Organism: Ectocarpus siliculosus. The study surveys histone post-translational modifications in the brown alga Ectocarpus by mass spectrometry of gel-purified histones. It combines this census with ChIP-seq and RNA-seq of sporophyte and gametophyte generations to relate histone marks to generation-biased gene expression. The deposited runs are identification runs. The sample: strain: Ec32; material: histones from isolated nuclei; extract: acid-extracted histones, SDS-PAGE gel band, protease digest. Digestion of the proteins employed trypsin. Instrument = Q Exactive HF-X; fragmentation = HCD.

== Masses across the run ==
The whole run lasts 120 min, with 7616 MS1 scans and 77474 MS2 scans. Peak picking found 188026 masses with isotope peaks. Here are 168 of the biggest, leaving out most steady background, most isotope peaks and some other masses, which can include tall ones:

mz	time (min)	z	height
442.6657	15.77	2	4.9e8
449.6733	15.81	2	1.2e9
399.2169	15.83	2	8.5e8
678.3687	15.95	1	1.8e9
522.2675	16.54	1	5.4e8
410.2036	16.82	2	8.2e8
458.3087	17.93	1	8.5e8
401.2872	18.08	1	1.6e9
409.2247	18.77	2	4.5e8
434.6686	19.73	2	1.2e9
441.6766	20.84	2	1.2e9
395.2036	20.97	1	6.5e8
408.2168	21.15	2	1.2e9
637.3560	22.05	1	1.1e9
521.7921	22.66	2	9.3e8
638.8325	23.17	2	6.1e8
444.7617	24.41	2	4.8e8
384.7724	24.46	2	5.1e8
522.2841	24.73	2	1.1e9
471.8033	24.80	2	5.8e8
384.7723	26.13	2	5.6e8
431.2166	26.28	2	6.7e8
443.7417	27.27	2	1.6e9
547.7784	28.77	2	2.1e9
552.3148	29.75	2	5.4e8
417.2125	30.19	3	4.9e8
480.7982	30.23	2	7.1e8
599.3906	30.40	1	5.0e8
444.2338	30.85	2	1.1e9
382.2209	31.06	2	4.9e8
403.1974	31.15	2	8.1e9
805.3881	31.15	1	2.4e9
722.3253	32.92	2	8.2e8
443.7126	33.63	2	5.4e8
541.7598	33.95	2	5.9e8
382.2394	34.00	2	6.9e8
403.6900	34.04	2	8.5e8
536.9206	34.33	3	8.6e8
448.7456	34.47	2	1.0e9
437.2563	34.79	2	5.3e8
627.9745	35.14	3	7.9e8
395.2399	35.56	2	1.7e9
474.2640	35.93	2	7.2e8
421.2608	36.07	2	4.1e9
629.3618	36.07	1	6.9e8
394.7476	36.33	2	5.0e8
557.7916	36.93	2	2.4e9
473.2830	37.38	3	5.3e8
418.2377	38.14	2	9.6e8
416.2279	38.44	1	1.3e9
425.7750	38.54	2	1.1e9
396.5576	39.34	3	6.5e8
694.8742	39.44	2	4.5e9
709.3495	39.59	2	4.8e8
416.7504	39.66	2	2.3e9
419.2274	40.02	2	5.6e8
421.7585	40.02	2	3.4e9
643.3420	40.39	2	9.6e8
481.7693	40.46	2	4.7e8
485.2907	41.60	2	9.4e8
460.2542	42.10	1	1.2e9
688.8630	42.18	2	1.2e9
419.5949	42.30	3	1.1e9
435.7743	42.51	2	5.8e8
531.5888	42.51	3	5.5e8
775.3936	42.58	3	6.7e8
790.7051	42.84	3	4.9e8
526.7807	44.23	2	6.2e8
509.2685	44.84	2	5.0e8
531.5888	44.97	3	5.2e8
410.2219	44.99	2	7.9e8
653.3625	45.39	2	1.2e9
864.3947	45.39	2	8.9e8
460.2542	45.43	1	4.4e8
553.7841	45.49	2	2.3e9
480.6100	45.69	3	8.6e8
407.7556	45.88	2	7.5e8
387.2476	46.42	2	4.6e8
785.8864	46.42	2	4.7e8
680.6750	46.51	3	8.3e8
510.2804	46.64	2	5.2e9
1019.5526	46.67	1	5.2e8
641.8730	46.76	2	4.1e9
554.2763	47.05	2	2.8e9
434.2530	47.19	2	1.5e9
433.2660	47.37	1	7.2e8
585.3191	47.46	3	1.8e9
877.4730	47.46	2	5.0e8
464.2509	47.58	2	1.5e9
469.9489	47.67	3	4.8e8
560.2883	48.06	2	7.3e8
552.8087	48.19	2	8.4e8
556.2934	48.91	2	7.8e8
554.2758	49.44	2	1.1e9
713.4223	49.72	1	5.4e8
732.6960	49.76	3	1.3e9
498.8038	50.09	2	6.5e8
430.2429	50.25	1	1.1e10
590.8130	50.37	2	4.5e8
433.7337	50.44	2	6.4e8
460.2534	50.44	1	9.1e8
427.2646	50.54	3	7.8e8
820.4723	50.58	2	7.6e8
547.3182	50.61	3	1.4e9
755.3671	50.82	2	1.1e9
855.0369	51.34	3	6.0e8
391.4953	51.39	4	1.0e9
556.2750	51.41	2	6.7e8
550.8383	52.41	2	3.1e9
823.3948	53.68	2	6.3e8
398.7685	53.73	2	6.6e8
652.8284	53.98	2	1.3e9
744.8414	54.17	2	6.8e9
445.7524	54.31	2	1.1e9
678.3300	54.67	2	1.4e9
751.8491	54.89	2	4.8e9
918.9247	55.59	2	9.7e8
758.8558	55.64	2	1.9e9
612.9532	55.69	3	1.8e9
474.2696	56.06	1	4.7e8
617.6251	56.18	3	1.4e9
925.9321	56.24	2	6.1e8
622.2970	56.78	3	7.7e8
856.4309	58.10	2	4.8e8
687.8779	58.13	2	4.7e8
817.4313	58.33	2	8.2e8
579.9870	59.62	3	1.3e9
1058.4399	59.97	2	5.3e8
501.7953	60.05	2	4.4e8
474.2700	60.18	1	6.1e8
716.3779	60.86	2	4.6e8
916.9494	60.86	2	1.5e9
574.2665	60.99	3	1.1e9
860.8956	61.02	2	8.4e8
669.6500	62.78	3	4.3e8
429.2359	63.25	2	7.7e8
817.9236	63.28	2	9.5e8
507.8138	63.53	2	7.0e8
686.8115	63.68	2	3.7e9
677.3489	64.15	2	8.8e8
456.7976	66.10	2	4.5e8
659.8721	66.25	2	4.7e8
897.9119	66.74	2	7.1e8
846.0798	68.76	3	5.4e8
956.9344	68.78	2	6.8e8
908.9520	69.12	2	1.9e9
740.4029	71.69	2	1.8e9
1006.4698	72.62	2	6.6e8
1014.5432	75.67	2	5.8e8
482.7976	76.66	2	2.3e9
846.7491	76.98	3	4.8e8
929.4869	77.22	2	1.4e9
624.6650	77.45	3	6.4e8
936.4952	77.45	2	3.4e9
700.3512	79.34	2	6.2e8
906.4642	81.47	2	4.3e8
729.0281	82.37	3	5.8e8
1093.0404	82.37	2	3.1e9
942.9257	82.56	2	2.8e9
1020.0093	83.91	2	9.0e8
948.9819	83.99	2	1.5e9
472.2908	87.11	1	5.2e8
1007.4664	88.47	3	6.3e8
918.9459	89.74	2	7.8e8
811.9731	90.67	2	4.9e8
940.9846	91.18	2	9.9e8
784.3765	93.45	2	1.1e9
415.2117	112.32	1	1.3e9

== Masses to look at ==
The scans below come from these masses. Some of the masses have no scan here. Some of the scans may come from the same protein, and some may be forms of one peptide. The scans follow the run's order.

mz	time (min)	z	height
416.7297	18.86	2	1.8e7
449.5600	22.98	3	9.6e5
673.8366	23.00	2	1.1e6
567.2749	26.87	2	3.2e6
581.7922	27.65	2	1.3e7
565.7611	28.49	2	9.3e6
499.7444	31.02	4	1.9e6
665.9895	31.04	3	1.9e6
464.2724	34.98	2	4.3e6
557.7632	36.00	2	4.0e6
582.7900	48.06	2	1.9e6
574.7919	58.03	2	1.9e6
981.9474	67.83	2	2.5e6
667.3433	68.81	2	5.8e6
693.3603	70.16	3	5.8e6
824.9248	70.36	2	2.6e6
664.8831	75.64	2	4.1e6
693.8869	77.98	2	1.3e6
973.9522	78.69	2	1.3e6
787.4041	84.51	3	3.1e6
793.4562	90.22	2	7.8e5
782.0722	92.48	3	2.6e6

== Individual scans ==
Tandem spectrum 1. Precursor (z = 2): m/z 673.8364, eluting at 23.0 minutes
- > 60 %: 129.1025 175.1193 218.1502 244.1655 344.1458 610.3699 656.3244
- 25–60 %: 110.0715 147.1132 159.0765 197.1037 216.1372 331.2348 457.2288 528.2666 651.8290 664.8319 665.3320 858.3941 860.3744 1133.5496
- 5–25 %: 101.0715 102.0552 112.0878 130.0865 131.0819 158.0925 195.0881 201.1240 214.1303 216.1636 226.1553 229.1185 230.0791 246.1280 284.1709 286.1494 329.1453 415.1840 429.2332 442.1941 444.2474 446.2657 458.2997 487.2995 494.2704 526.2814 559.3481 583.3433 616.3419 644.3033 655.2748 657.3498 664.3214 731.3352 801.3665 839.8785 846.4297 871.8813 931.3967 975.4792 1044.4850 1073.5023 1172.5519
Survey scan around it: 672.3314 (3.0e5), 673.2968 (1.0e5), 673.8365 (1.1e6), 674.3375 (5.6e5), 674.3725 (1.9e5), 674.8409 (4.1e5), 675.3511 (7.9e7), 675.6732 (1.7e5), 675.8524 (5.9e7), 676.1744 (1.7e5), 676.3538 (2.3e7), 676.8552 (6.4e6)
Possible peptides:
1. GRGTETEEALQR (prob. 99%)
Explained peaks: y1 175.1193, y4 487.2995, y5 616.3419, y7 846.4297, y8 975.4792, y10 1133.5496, b2 214.1303, b7 731.3352, b8 860.3744, b9 931.3967, b10 1044.4850, b11 1172.5519, y1-NH3 158.0925, y2-NH3 286.1494, b2-NH3 197.1037, precursor-H2O++ 664.8319, precursor-NH3++ 665.3320, immonium Q 101.0715, immonium E 102.0552, immonium R-NH3 112.0878

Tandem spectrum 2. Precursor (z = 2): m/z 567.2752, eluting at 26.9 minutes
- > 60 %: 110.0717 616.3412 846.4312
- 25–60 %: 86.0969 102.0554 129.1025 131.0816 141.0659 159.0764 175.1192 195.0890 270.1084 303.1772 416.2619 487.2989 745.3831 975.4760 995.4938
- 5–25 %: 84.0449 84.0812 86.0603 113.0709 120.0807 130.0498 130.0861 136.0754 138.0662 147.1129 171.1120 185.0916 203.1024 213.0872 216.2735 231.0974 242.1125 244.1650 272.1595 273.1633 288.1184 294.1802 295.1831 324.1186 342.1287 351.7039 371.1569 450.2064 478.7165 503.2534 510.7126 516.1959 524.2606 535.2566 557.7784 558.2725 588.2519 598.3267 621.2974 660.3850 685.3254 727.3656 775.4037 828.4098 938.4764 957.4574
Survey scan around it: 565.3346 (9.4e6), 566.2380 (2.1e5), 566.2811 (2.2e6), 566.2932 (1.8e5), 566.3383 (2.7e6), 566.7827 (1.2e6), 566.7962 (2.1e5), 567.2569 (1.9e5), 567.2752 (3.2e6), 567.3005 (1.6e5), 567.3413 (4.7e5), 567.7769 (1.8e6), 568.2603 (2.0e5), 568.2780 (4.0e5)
Relative to scan 1, the neutral mass is about 213.12 Da lighter. Shared peaks include that scan's y1, y4, y5, y7 and y8.
Possible peptides:
1. GTETEEALQR (prob. 99%)
Explained peaks: y1 175.1192, y2 303.1772, y3 416.2619, y4 487.2989, y5 616.3412, y6 745.3831, y7 846.4312, y8 975.4760, b2 159.0764, b3 288.1184, y5-H2O 598.3267, y8-H2O 957.4574, b2-H2O 141.0659, b3-H2O 270.1084, b4-H2O 371.1569, a2 131.0816, precursor-H2O++ 558.2725, internal TE-CO 203.1024, internal TE-H2O 213.0872, internal TE 231.0974, immonium E-H2O 84.0449, immonium L/I 86.0969, immonium E 102.0554

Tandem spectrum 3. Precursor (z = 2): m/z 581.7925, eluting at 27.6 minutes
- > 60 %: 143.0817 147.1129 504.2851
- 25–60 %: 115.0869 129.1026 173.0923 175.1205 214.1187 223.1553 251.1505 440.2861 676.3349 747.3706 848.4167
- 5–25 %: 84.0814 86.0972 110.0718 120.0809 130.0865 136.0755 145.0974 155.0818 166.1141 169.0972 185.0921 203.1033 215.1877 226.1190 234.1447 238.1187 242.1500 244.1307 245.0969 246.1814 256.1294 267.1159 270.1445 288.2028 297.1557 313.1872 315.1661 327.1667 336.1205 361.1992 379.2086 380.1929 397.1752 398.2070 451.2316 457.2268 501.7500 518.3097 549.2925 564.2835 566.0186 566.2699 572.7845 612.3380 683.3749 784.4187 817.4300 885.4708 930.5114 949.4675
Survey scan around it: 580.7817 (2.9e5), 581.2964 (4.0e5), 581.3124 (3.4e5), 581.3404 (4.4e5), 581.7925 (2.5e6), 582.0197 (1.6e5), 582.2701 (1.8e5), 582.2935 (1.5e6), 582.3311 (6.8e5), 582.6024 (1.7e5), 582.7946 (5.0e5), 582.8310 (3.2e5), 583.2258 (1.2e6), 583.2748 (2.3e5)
Possible peptides:
1. AAATTQQQTSR (prob. 98%)
Explained peaks: y1 175.1205, y6 747.3706, y7 848.4167, y8 949.4675, b2 143.0817, b3 214.1187, b4 315.1661, y9-H2O++ 501.7500, b4-H2O 297.1557, b5-H2O 398.2070, a2 115.0869, precursor-H2O++ 572.7845, internal AAT-H2O 226.1190, internal AAT 244.1307

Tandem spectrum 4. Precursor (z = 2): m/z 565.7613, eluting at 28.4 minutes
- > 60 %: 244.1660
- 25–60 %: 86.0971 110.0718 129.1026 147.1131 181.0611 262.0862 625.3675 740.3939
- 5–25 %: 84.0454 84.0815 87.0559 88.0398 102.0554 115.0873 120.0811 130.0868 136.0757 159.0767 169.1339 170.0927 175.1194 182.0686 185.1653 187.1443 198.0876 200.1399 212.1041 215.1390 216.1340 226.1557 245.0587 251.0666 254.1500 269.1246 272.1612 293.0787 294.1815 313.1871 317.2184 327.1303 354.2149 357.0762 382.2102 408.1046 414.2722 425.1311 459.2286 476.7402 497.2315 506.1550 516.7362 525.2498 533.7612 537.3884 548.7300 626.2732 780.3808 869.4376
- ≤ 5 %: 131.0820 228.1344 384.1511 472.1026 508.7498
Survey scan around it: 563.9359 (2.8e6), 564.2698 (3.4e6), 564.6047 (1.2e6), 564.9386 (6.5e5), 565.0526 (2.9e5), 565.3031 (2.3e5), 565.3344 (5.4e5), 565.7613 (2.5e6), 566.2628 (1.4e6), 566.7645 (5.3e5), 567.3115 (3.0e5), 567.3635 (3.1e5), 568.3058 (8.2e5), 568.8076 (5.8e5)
Possible peptides:
1. NM[+15.9949]EDPNGLPK (prob. 99%)
Explained peaks: y1 147.1131, y2 244.1660, y4 414.2722, y6 625.3675, y6++ 313.1871, y7 740.3939, y8 869.4376, b2 262.0862, b4 506.1550, y1-H2O 129.1026, y1-NH3 130.0868, y2-H2O 226.1557, b2-CH4SO 198.0876, b2-NH3 245.0587, b3-CH4SO 327.1303, a1 87.0559, precursor-CH4SO++ 533.7612, internal PNG 269.1246, internal PNGL 382.2102, internal DPNG 384.1511, immonium E-H2O 84.0454, immonium K-NH3 84.0815, immonium L/I 86.0971, immonium D 88.0398, immonium E 102.0554

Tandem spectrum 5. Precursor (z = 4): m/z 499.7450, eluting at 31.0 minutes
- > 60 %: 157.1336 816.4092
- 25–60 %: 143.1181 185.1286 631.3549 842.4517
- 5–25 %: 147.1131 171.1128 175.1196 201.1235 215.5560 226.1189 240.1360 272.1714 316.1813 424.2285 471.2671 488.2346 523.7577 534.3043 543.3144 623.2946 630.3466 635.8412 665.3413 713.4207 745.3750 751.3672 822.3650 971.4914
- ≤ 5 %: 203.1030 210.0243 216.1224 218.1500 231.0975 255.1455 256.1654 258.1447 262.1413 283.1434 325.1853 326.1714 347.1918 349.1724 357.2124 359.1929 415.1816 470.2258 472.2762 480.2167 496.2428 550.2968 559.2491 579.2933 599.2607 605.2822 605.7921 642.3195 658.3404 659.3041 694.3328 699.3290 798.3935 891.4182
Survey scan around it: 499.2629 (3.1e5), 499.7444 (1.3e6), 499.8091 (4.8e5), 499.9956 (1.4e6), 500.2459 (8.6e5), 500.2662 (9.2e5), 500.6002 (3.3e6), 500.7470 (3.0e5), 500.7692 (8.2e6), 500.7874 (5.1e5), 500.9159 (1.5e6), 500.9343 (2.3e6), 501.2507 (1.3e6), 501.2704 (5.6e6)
Possible peptides:
1. KPRPGEVDGTHYYFSDK (prob. 90%)
Explained peaks: y1 147.1131, y2 262.1413, y3 349.1724, y4 496.2428, y5 659.3041, y6 822.3650, y7++ 480.2167, y9++ 559.2491, y16+++ 623.2946, b11-NH3++ 579.2933
Apparently also in the isolation window: AVTEKEPNPPVYR/3 at m/z 500.60, with b2 171.1128, y1 175.1196, y4 534.3043, y5 631.3549, b6 658.3404, y7 842.4517, y8 971.4914

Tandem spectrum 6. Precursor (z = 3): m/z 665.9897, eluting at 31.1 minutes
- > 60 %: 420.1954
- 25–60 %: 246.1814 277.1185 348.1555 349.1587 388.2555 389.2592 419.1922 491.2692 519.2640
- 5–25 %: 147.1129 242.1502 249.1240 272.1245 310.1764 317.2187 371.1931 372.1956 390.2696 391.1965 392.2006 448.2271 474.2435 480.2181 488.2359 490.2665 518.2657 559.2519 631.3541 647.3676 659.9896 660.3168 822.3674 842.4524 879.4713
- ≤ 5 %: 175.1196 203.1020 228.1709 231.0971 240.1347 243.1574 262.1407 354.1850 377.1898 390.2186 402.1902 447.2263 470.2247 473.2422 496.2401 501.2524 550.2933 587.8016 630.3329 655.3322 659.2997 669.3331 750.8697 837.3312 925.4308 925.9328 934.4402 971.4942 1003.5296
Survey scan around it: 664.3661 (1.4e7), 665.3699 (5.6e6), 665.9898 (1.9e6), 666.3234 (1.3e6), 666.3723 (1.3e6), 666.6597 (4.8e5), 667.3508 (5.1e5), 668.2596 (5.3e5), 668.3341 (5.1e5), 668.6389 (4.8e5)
The same neutral mass as scan 5, in a different charge state and at about the same time. Recurring here: that scan's y1, y2, y4, y5, y6, y7++ and y9++.
Possible peptides:
1. KPRPGEVDGTHYYFSDK (prob. 99%)
Explained peaks: y1 147.1129, y2 262.1407, y4 496.2401, y5 659.2997, y6 822.3674, y7++ 480.2181, y9++ 559.2519, y16++ 934.4402, b8 879.4713, b11++ 587.8016, b12++ 669.3331, b13++ 750.8697, b16++ 925.4308, y16-NH3++ 925.9328, b6-H2O 647.3676, precursor-H2O+++ 659.9896, precursor-NH3+++ 660.3168

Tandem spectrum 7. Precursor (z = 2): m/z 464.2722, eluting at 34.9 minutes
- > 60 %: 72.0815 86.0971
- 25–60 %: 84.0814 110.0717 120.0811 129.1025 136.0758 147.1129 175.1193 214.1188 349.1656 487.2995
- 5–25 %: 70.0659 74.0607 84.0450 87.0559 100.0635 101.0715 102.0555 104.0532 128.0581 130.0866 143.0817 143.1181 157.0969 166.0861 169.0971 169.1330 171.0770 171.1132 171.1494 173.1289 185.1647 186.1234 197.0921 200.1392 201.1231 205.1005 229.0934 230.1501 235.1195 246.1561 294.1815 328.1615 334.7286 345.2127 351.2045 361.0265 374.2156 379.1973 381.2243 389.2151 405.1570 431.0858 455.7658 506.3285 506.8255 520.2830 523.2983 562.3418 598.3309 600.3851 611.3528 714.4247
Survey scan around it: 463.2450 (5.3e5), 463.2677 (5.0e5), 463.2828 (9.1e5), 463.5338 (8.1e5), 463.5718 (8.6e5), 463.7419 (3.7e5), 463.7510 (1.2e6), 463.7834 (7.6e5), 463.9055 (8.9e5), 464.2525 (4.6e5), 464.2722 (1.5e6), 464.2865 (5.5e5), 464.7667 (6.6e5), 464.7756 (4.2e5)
Possible peptides:
1. VNNILQAR (prob. 99%)
Explained peaks: y1 175.1193, y2 246.1561, y3 374.2156, y4 487.2995, y5 600.3851, y6 714.4247, b2 214.1188, b3 328.1615, b2-NH3 197.0921, a2 186.1234, immonium V 72.0815, immonium Q-NH3 84.0450, immonium L/I 86.0971, immonium N 87.0559, immonium Q 101.0715

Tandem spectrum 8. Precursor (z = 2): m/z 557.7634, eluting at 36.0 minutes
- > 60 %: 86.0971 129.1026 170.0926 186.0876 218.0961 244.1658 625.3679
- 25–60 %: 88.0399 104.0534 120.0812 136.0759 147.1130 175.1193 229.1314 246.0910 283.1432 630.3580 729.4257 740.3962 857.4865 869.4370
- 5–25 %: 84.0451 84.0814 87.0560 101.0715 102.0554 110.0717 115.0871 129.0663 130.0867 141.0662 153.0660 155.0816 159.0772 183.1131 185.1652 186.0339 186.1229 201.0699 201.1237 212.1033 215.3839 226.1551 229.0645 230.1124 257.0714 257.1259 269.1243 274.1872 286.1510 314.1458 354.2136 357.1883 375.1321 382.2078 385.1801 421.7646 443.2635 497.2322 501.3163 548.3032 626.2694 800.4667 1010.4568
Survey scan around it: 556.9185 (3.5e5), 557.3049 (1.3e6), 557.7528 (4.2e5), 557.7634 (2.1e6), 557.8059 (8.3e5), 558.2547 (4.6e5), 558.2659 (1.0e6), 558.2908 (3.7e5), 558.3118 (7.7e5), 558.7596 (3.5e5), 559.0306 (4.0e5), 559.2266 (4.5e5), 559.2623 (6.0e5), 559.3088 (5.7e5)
Compared with scan 4, this peptide measures about 16.00 Da lighter. Shared peaks include that scan's y1, y2, y6, y7 and y8. Moved by the same mass: scan 4's b2 to 246.0910.
Possible peptides:
1. NMEDPNGLPK (prob. 99%)
Explained peaks: y1 147.1130, y2 244.1658, y6 625.3679, y7 740.3962, y8 869.4370, b2 246.0910, b3 375.1321, y1-H2O 129.1026, y1-NH3 130.0867, y2-H2O 226.1551, b2-NH3 229.0645, a1 87.0560, a2 218.0961, internal PNG 269.1243, internal PNGL 382.2078, immonium E-H2O 84.0451, immonium K-NH3 84.0814, immonium L/I 86.0971, immonium D 88.0399, immonium E 102.0554, immonium M 104.0534

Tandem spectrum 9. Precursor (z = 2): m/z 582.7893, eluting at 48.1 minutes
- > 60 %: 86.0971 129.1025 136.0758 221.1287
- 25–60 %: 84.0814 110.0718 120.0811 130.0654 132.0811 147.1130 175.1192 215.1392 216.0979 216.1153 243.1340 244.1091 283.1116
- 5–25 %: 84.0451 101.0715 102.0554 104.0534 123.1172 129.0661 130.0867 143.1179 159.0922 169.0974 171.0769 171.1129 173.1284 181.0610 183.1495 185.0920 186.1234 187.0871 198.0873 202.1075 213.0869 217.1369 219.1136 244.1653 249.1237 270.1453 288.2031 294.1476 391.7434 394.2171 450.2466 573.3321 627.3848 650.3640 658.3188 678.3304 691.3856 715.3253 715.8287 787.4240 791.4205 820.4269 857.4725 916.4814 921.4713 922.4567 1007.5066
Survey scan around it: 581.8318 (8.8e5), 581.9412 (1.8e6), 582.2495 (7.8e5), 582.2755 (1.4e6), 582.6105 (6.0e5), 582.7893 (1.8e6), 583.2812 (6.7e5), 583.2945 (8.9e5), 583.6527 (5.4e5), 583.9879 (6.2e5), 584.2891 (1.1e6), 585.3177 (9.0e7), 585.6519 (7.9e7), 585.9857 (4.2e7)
Possible peptides:
1. GWTEGVQLM[+15.9949]K (prob. 99%)
Explained peaks: y1 147.1130, y2 294.1476, y6 691.3856, y7 820.4269, y8 921.4713, b2 244.1091, y1-H2O 129.1025, y1-NH3 130.0867, y6-CH4SO 627.3848, y8-CH4SO 857.4725, a2 216.1153, immonium E-H2O 84.0451, immonium K-NH3 84.0814, immonium L/I 86.0971, immonium Q 101.0715, immonium E 102.0554, immonium M 104.0534, immonium W 159.0922

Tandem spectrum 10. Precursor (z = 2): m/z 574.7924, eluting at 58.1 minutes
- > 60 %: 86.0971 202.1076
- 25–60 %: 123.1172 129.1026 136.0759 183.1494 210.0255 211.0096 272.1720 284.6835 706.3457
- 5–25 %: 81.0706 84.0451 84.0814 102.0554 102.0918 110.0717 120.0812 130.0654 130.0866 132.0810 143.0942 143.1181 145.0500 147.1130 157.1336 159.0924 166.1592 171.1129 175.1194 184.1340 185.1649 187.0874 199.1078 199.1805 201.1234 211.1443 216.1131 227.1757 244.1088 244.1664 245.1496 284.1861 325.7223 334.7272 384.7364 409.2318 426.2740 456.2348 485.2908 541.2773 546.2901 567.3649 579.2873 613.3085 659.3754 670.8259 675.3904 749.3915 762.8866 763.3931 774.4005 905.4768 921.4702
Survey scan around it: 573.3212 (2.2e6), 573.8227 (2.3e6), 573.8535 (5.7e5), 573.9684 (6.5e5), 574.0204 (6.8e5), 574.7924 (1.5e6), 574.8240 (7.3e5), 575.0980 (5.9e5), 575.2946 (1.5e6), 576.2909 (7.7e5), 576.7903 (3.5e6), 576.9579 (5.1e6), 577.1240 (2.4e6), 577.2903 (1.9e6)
Against scan 9, the neutral mass is about 15.99 Da lighter. The peaks in common include scan 9's b2 and y1. Shifted by that mass: scan 9's y6 to 675.3904, y8 to 905.4768.
Possible peptides:
1. GWTEGVQLMK (prob. 90%)
Explained peaks: y1 147.1130, y6 675.3904, y8 905.4768, y9++ 546.2901, b2 244.1088, y1-H2O 129.1026, y1-NH3 130.0866, a2 216.1131, immonium E-H2O 84.0451, immonium K-NH3 84.0814, immonium L/I 86.0971, immonium E 102.0554, immonium W 159.0924

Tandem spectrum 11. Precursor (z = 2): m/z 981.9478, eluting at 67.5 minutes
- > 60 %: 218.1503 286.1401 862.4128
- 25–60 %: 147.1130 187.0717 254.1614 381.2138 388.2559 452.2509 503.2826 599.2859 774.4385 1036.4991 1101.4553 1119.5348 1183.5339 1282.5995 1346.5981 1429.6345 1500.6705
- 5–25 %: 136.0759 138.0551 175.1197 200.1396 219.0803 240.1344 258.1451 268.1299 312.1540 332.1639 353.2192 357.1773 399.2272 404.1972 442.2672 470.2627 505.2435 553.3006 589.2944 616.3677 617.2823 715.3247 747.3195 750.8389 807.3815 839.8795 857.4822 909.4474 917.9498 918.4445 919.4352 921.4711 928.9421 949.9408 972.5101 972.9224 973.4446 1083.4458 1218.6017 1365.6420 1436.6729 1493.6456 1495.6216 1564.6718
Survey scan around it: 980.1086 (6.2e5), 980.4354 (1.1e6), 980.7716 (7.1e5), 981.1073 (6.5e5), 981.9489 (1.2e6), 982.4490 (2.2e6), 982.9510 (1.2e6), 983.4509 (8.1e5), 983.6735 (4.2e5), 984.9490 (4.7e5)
Possible peptides:
1. EGVLAMYM[+31.9898]DM[+15.9949]GTLDGIAK (prob. 70%)
2. EGVLAM[+31.9898]YMDM[+15.9949]GTLDGIAK (prob. 15%)
The doubt is over which residue is modified.
Explained peaks (best match): y1 147.1130, y2 218.1503, y4 388.2559, y5 503.2826, y6 616.3677, y8 774.4385, y9 921.4711, y10 1036.4991, y13 1493.6456, y13++ 747.3195, y14 1564.6718, b2 187.0717, b3 286.1401, b4 399.2272, b5 470.2627, y2-H2O 200.1396, y13-CH4SO 1429.6345, y13-CH4SO++ 715.3247, y14-CH4SO 1500.6705, b3-H2O 268.1299, b4-H2O 381.2138, b5-H2O 452.2509, a3 258.1451, a5 442.2672, internal DGIA 357.1773, immonium Y 136.0759

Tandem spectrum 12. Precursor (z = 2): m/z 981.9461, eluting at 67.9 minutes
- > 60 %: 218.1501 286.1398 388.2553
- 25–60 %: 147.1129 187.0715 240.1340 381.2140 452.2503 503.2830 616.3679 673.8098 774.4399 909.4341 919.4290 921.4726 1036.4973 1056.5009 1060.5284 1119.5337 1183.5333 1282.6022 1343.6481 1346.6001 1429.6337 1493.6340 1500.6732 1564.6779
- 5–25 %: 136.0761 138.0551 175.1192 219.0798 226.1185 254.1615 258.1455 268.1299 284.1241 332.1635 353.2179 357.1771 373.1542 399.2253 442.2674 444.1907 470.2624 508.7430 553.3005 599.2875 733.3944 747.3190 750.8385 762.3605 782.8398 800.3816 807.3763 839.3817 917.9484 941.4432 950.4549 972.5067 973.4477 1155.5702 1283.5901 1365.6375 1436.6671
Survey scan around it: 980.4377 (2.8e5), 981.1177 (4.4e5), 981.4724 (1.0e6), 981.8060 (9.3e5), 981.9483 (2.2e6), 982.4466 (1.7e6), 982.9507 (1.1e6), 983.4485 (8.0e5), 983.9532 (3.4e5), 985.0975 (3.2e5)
Possible peptides:
1. EGVLAM[+15.9949]YMDM[+31.9898]GTLDGIAK (prob. 65%)
2. EGVLAM[+15.9949]YM[+31.9898]DMGTLDGIAK (prob. 25%)
The doubt is over which residue is modified.
Explained peaks (best match): y1 147.1129, y2 218.1501, y4 388.2553, y5 503.2830, y6 616.3679, y8 774.4399, y11 1183.5333, y12 1346.6001, y12++ 673.8098, y13 1493.6340, y13++ 747.3190, y14 1564.6779, y14++ 782.8398, y15++ 839.3817, b2 187.0715, b3 286.1398, b4 399.2253, b5 470.2624, y13-CH4SO 1429.6337, y14-CH4SO 1500.6732, y14-CH4SO++ 750.8385, b3-H2O 268.1299, b4-H2O 381.2140, b5-H2O 452.2503, b6-CH4SO 553.3005, b6-H2O 599.2875, a3 258.1455, a5 442.2674, internal AM[+15.9949] 219.0798, internal LAM[+15.9949] 332.1635, internal DGIA 357.1771, immonium Y 136.0761

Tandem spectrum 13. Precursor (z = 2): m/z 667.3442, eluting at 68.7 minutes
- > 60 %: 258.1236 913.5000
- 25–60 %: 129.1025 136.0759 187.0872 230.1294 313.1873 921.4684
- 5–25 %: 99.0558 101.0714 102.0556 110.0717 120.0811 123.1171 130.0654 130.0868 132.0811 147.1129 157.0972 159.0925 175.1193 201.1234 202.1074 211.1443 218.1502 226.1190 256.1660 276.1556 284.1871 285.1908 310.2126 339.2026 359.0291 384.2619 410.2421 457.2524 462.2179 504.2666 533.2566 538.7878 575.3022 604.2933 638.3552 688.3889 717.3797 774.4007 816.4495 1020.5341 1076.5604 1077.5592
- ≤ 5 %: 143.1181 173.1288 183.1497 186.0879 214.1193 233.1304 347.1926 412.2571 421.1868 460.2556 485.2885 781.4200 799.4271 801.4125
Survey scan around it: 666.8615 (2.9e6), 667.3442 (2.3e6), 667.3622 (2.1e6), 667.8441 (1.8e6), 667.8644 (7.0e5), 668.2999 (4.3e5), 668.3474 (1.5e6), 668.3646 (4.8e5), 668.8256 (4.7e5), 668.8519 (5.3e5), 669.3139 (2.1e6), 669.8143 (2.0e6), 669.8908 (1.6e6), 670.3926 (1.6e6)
Possible peptides:
1. AWYPQLALDEK (prob. 99%)
Explained peaks: y1 147.1129, y2 276.1556, y4 504.2666, y5 575.3022, y6 688.3889, y7 816.4495, y8 913.5000, y8++ 457.2524, y9 1076.5604, y9++ 538.7878, b2 258.1236, b3 421.1868, y1-H2O 129.1025, y1-NH3 130.0868, y7-NH3 799.4271, a2 230.1294, internal PQ 226.1190, internal PQL 339.2026, internal PQLA 410.2421, internal PQLALD 638.3552, immonium Q 101.0714, immonium E 102.0556, immonium Y 136.0759, immonium W 159.0925
Apparently also in the isolation window: GVVGVFGLAADEAK/2 at m/z 666.86, with b2 157.0972, y2 218.1502, b3 256.1660, b4 313.1873, y3 347.1926, b5 412.2571, y4 462.2179, y5 533.2566, y6 604.2933, y7 717.3797, y8 774.4007, y9 921.4684, y10 1020.5341, y11 1077.5592

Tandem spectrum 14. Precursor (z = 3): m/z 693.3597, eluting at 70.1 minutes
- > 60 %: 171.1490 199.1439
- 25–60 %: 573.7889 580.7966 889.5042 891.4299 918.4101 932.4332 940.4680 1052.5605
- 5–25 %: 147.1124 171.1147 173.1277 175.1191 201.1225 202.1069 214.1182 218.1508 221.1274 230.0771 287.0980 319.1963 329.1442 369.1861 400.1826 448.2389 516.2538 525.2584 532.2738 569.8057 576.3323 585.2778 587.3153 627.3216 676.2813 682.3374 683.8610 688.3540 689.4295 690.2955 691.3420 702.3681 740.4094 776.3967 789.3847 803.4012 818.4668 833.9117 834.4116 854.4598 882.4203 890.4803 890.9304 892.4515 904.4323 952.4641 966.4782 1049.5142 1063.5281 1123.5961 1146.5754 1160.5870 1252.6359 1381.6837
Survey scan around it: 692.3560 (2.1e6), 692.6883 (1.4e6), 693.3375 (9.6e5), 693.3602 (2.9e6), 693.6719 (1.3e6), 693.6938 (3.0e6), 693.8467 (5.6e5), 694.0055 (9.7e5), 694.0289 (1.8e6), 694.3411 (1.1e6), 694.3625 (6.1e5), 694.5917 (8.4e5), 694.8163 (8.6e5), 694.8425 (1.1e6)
Possible peptides:
1. VVVNDGLEEAYAELKETAK (prob. 99%)
Explained peaks: y1 147.1124, y2 218.1508, y3 319.1963, y4 448.2389, y5 576.3323, y7 818.4668, y8 889.5042, y9 1052.5605, y10 1123.5961, y11 1252.6359, y12 1381.6837, y12++ 691.3420, y14++ 776.3967, y15++ 833.9117, y16++ 890.9304, y17++ 940.4680, b2 199.1439, b18++ 966.4782, y2-NH3 201.1225, y12-H2O++ 682.3374, y16-NH3++ 882.4203, a2 171.1490, internal VN 214.1182, internal ND 230.0771, internal NDG 287.0980, internal VND 329.1442, internal NDGL 400.1826, y15++ iso1 834.4116, y16++ iso1 891.4299

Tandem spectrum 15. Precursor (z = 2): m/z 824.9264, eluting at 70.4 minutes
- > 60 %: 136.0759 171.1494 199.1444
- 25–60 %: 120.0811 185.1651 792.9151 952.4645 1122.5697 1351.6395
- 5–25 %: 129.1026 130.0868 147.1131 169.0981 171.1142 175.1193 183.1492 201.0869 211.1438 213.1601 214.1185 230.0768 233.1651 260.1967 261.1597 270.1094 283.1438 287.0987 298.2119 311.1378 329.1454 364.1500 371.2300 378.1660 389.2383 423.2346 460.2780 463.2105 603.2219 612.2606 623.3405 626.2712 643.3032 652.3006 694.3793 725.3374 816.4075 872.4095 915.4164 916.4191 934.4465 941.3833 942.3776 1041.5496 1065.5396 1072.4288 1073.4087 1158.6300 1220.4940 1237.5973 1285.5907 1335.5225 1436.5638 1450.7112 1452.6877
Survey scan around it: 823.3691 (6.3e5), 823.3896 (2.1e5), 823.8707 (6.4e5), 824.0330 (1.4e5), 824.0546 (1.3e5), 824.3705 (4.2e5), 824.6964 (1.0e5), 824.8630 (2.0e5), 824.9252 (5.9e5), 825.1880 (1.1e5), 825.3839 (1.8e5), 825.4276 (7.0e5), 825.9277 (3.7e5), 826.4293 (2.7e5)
Relative to scan 14, the neutral mass is about 429.22 Da lighter. Shared peaks include scan 14's b2 and y1. Shifted by that mass: that scan's y7 to 389.2383 (y3 here), y8 to 460.2780 (y4 here), y9 to 623.3405 (y5 here), y10 to 694.3793 (y6 here), y12 to 952.4645 (y8 here).
Possible peptides:
1. VVVNDGLEEAYAELK (prob. 99%)
Explained peaks: y1 147.1131, y2 260.1967, y3 389.2383, y4 460.2780, y5 623.3405, y6 694.3793, y8 952.4645, y9 1065.5396, y10 1122.5697, y11 1237.5973, y12 1351.6395, y13 1450.7112, b2 199.1444, b3 298.2119, y1-H2O 129.1026, y1-NH3 130.0868, y3-H2O 371.2300, y8-H2O 934.4465, a2 171.1494, precursor-NH3++ 816.4075, internal GL 171.1142, internal EA 201.0869, internal VN 214.1185, internal ND 230.0768, internal NDG 287.0987, internal VND 329.1454, internal EAY 364.1500, immonium Y 136.0759

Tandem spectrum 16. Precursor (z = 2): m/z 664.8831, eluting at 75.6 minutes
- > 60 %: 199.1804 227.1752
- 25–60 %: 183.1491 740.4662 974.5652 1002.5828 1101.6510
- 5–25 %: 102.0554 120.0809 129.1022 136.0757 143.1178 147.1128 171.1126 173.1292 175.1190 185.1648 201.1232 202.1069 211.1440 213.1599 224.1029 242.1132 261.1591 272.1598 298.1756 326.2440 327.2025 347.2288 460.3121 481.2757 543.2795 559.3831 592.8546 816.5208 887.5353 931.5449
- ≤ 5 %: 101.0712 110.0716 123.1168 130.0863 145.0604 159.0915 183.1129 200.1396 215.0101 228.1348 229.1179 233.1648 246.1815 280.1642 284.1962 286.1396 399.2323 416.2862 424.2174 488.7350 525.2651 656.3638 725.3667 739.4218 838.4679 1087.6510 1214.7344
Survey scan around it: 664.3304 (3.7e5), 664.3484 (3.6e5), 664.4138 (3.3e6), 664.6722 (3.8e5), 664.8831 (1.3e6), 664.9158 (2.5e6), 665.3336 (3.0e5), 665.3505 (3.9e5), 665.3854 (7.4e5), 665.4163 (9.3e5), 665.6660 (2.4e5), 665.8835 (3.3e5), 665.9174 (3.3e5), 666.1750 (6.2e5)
Possible peptides:
1. GSPISFPLNGVIK (prob. 98%)
Explained peaks: y1 147.1128, y4 416.2862, y7 740.4662, y8 887.5353, y9 974.5652, y10 1087.6510, y11++ 592.8546, b2 145.0604, b3 242.1132, y1-H2O 129.1022, y1-NH3 130.0863, b3-H2O 224.1029, b5-H2O 424.2174, precursor-NH3++ 656.3638, internal SPI-H2O 280.1642, internal SPI 298.1756, internal PLNGV 481.2757, immonium F 120.0809
Apparently also in the isolation window: ILVADGSLVLTVK/2 at m/z 664.41, with b2 227.1752, y2 246.1815, b3 326.2440, y3 347.2288, y4 460.3121, y5 559.3831, y8 816.5208, y9 931.5449, y10 1002.5828, y11 1101.6510, y12 1214.7344

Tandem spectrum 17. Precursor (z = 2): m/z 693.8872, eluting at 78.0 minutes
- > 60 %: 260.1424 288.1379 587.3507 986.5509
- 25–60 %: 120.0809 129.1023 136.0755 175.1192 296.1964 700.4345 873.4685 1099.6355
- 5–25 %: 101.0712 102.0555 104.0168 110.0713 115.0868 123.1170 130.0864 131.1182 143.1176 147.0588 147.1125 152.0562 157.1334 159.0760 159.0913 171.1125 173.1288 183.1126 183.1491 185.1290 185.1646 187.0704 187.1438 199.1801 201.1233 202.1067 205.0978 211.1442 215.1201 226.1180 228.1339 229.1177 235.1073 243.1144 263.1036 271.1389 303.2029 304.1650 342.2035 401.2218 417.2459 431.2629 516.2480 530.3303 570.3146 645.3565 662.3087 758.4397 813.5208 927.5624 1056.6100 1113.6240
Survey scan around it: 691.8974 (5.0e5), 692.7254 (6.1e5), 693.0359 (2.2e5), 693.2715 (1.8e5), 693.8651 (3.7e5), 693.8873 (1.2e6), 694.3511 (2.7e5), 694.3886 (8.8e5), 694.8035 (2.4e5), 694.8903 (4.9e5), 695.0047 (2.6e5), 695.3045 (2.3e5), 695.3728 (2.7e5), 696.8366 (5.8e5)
Possible peptides:
1. IC[+71.0371]ILDIDVQGVK (prob. 70%)
Explained peaks: y1 147.1125, y3 303.2029, y4 431.2629, y5 530.3303, y6 645.3565, y7 758.4397, y8 873.4685, y9 986.5509, y10 1099.6355, b2 288.1379, b3 401.2218, y1-H2O 129.1023, y1-NH3 130.0864, a2 260.1424, internal ILD 342.2035, internal C[+71.0371]ILD 516.2480, immonium Q 101.0712

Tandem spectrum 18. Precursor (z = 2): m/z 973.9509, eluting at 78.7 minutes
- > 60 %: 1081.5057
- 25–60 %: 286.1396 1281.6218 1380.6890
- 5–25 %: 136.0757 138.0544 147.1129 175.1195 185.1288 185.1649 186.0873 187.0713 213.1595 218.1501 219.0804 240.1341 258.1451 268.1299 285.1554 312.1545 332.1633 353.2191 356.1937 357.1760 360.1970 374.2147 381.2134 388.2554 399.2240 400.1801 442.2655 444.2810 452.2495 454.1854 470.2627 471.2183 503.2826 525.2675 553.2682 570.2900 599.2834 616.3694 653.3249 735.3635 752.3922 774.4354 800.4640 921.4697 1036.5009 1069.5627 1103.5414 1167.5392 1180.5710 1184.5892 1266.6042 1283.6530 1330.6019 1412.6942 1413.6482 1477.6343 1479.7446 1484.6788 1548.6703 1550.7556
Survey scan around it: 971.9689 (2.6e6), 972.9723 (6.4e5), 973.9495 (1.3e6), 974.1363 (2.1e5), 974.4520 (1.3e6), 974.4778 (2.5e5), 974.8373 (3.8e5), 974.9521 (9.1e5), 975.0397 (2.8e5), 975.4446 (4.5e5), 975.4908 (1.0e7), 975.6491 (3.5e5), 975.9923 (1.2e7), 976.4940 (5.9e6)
Possible peptides:
1. EGVLAM[+15.9949]YMDM[+15.9949]GTLDGIAK (prob. 99%)
Explained peaks: y1 147.1129, y2 218.1501, y4 388.2554, y5 503.2826, y6 616.3694, y8 774.4354, y9 921.4697, y10 1036.5009, y11 1167.5392, y12 1330.6019, y13 1477.6343, y14 1548.6703, b2 187.0713, b3 286.1396, b4 399.2240, b5 470.2627, y11-CH4SO 1103.5414, y12-CH4SO 1266.6042, y13-CH4SO 1413.6482, y14-CH4SO 1484.6788, b3-H2O 268.1299, b4-H2O 381.2134, b5-H2O 452.2495, b6-H2O 599.2834, a3 258.1451, a5 442.2655, internal LAM[+15.9949] 332.1633, internal DGIA 357.1760, immonium Y 136.0757

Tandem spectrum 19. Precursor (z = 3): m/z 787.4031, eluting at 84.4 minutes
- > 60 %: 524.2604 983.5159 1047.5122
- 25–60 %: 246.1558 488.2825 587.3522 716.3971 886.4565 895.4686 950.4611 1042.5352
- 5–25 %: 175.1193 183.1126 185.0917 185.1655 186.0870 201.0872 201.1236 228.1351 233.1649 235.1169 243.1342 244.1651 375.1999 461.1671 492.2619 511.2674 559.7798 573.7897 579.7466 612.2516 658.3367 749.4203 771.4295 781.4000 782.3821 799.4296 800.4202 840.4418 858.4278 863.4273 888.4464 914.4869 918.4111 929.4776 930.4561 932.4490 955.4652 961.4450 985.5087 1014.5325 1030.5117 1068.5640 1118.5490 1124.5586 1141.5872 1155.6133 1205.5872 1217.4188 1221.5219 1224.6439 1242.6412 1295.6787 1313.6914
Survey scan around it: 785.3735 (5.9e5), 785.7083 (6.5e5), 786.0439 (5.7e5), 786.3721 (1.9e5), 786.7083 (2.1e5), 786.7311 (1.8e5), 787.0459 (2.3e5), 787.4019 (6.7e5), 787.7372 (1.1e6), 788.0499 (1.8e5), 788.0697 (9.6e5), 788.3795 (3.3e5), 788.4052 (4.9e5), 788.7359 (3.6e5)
Possible peptides:
1. GVLDPHYLFISAPSM[+15.9949]EVLEAR (prob. 99%)
Explained peaks: y1 175.1193, y2 246.1558, y3 375.1999, y4 488.2825, y5 587.3522, y6 716.3971, y7 863.4273, y8 950.4611, y9 1047.5122, y9++ 524.2604, y10 1118.5490, y10++ 559.7798, y11 1205.5872, b7 782.3821, b8 895.4686, b9 1042.5352, b10 1155.6133, b11 1242.6412, b12 1313.6914, y7-CH4SO 799.4296, y8-CH4SO 886.4565, y8-H2O 932.4490, y9-CH4SO 983.5159, y9-CH4SO++ 492.2619, y11-CH4SO 1141.5872, b11-H2O 1224.6439, b12-H2O 1295.6787, precursor-H2O+++ 781.4000, internal IS-H2O 183.1126, internal PS 185.0917, internal EA 201.0872, internal IS 201.1236, internal PH 235.1169, internal LE 243.1342, internal PSM[+15.9949]E 461.1671, internal PHYL 511.2674, internal PHYLF 658.3367

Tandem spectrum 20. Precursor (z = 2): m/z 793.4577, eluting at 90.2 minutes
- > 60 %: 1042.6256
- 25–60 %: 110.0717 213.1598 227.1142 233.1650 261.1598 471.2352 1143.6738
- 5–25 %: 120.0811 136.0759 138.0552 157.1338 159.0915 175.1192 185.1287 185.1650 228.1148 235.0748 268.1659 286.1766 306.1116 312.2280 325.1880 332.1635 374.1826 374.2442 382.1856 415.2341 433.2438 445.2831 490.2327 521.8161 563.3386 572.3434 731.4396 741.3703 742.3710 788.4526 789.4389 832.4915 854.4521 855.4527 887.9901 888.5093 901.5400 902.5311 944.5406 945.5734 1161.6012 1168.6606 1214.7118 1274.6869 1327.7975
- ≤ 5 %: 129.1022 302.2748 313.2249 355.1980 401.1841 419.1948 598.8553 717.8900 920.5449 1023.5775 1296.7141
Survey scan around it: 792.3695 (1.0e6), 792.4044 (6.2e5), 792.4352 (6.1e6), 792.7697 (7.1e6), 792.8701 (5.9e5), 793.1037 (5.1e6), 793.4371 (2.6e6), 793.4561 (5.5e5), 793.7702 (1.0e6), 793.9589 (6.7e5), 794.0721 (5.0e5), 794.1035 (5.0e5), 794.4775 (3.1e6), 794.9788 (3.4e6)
Possible peptides:
1. VLVLGDSITEELLGK (prob. 90%)
Explained peaks: y7 789.4389, y8 902.5311, y11 1161.6012, y12 1274.6869, b2 213.1598, b3 312.2280, y1-H2O 129.1022, a2 185.1650
Apparently also in the isolation window: LAM[+15.9949]SAIGGLIHQSLLLGGGVPFHA/3 at m/z 792.44, with b2 185.1287, y2 227.1142, b3 332.1635, y3 374.1826, b4 419.1948, y4 471.2352, b5 490.2327, y8 741.3703, y9 854.4521

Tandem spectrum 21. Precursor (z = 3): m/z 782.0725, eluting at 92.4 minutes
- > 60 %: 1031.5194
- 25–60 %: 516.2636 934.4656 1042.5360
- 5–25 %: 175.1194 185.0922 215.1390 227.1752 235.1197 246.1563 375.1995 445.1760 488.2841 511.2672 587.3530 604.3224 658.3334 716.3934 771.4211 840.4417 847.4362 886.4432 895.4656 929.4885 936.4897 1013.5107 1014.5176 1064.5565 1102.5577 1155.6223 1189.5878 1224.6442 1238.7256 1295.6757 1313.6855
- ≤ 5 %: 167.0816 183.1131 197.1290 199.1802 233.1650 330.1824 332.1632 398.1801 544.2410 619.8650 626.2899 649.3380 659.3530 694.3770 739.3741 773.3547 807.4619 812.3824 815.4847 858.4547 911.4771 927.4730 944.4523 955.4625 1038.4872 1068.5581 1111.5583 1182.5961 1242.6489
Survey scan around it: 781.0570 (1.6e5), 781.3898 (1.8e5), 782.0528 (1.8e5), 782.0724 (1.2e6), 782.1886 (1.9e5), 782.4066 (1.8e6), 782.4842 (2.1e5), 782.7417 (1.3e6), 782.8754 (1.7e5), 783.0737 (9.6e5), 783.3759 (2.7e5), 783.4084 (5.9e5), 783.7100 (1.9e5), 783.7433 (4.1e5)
Against scan 19, the neutral mass is about 15.99 Da lighter. The peaks in common include scan 19's b11, b12, y1, y2, y3, y4, y5 and y6. Moved by the same mass, divided by the ion's charge: that scan's y7 to 847.4362, y8 to 934.4656, y9 to 1031.5194, y9++ to 516.2636, y10 to 1102.5577.
Possible peptides:
1. GVLDPHYLFISAPSMEVLEAR (prob. 99%)
Explained peaks: y1 175.1194, y2 246.1563, y3 375.1995, y4 488.2841, y5 587.3530, y6 716.3934, y7 847.4362, y8 934.4656, y9 1031.5194, y9++ 516.2636, y10 1102.5577, y11 1189.5878, b8 895.4656, b9 1042.5360, b10 1155.6223, b11 1242.6489, b12 1313.6855, y9-H2O 1013.5107, b11-H2O 1224.6442, b12-H2O 1295.6757, internal PS-H2O 167.0816, internal PS 185.0922, internal PH 235.1197, internal PHY 398.1801, internal PSME 445.1760, internal PHYL 511.2672, internal PSMEV 544.2410, internal PHYLF 658.3334, internal PHYLFI 771.4211, y9-H2O iso1 1014.5176

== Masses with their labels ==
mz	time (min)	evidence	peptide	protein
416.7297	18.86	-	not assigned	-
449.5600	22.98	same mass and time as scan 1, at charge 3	GRGTETEEALQR	guanylate kinase (D8LGX2)
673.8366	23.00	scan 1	GRGTETEEALQR	guanylate kinase (D8LGX2)
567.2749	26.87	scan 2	GTETEEALQR	guanylate kinase (D8LGX2)
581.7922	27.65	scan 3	AAATTQQQTSR	Lipolytic enzyme, G-D-S-L (D8LR17)
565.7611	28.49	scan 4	NM[+15.9949]EDPNGLPK	DUF4281 domain-containing protein (D7FS33)
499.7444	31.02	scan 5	KPRPGEVDGTHYYFSDK	guanylate kinase (D8LGX2)
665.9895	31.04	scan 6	KPRPGEVDGTHYYFSDK	guanylate kinase (D8LGX2)
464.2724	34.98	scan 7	VNNILQAR	FKB5
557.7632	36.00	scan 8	NMEDPNGLPK	DUF4281 domain-containing protein (D7FS33)
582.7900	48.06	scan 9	GWTEGVQLM[+15.9949]K	FKB5
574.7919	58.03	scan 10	GWTEGVQLMK	FKB5
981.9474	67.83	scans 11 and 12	EGVLAMYM[+31.9898]DM[+15.9949]GTLDGIAK (site uncertain)	DUF4281 domain-containing protein (D7FS33)
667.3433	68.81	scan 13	AWYPQLALDEK	guanylate kinase (D8LGX2)
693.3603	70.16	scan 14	VVVNDGLEEAYAELKETAK	guanylate kinase (D8LGX2)
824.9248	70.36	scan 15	VVVNDGLEEAYAELK	guanylate kinase (D8LGX2)
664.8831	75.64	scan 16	GSPISFPLNGVIK	FKB5
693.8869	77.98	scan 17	IC[+71.0371]ILDIDVQGVK (uncertain)	guanylate kinase (D8LGX2), if the peptide is right
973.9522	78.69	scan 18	EGVLAM[+15.9949]YMDM[+15.9949]GTLDGIAK	DUF4281 domain-containing protein (D7FS33)
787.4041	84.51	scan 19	GVLDPHYLFISAPSM[+15.9949]EVLEAR	guanylate kinase (D8LGX2)
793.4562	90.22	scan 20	VLVLGDSITEELLGK	Lipolytic enzyme, G-D-S-L (D8LR17)
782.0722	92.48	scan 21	GVLDPHYLFISAPSMEVLEAR	guanylate kinase (D8LGX2)

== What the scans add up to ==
- Scans 1, 2, 5, 6, 13, 14, 15, 19 and 21: 7 peptides of guanylate kinase (Esi_0182_0008, D8LGX2). These scans cover residues 104-120, 178-198, 201-212 and 233-262 of its 271 residues. Scan 17 may belong here too.
- Scans 3 and 20: 2 peptides of Lipolytic enzyme, G-D-S-L (Esi_0061_0125, D8LR17). These scans cover residues 49-59 and 138-152 of its 343 residues.
- Scans 4, 8, 11, 12 and 18: 2 peptides of DUF4281 domain-containing protein (Esi_0227_0014, D7FS33). These scans cover residues 61-78 and 108-117 of its 161 residues.
- Scans 7, 9, 10 and 16: 3 peptides of peptidylprolyl isomerase (FKB5, D7FR20). These scans cover residues 115-122 and 194-216 of its 275 residues.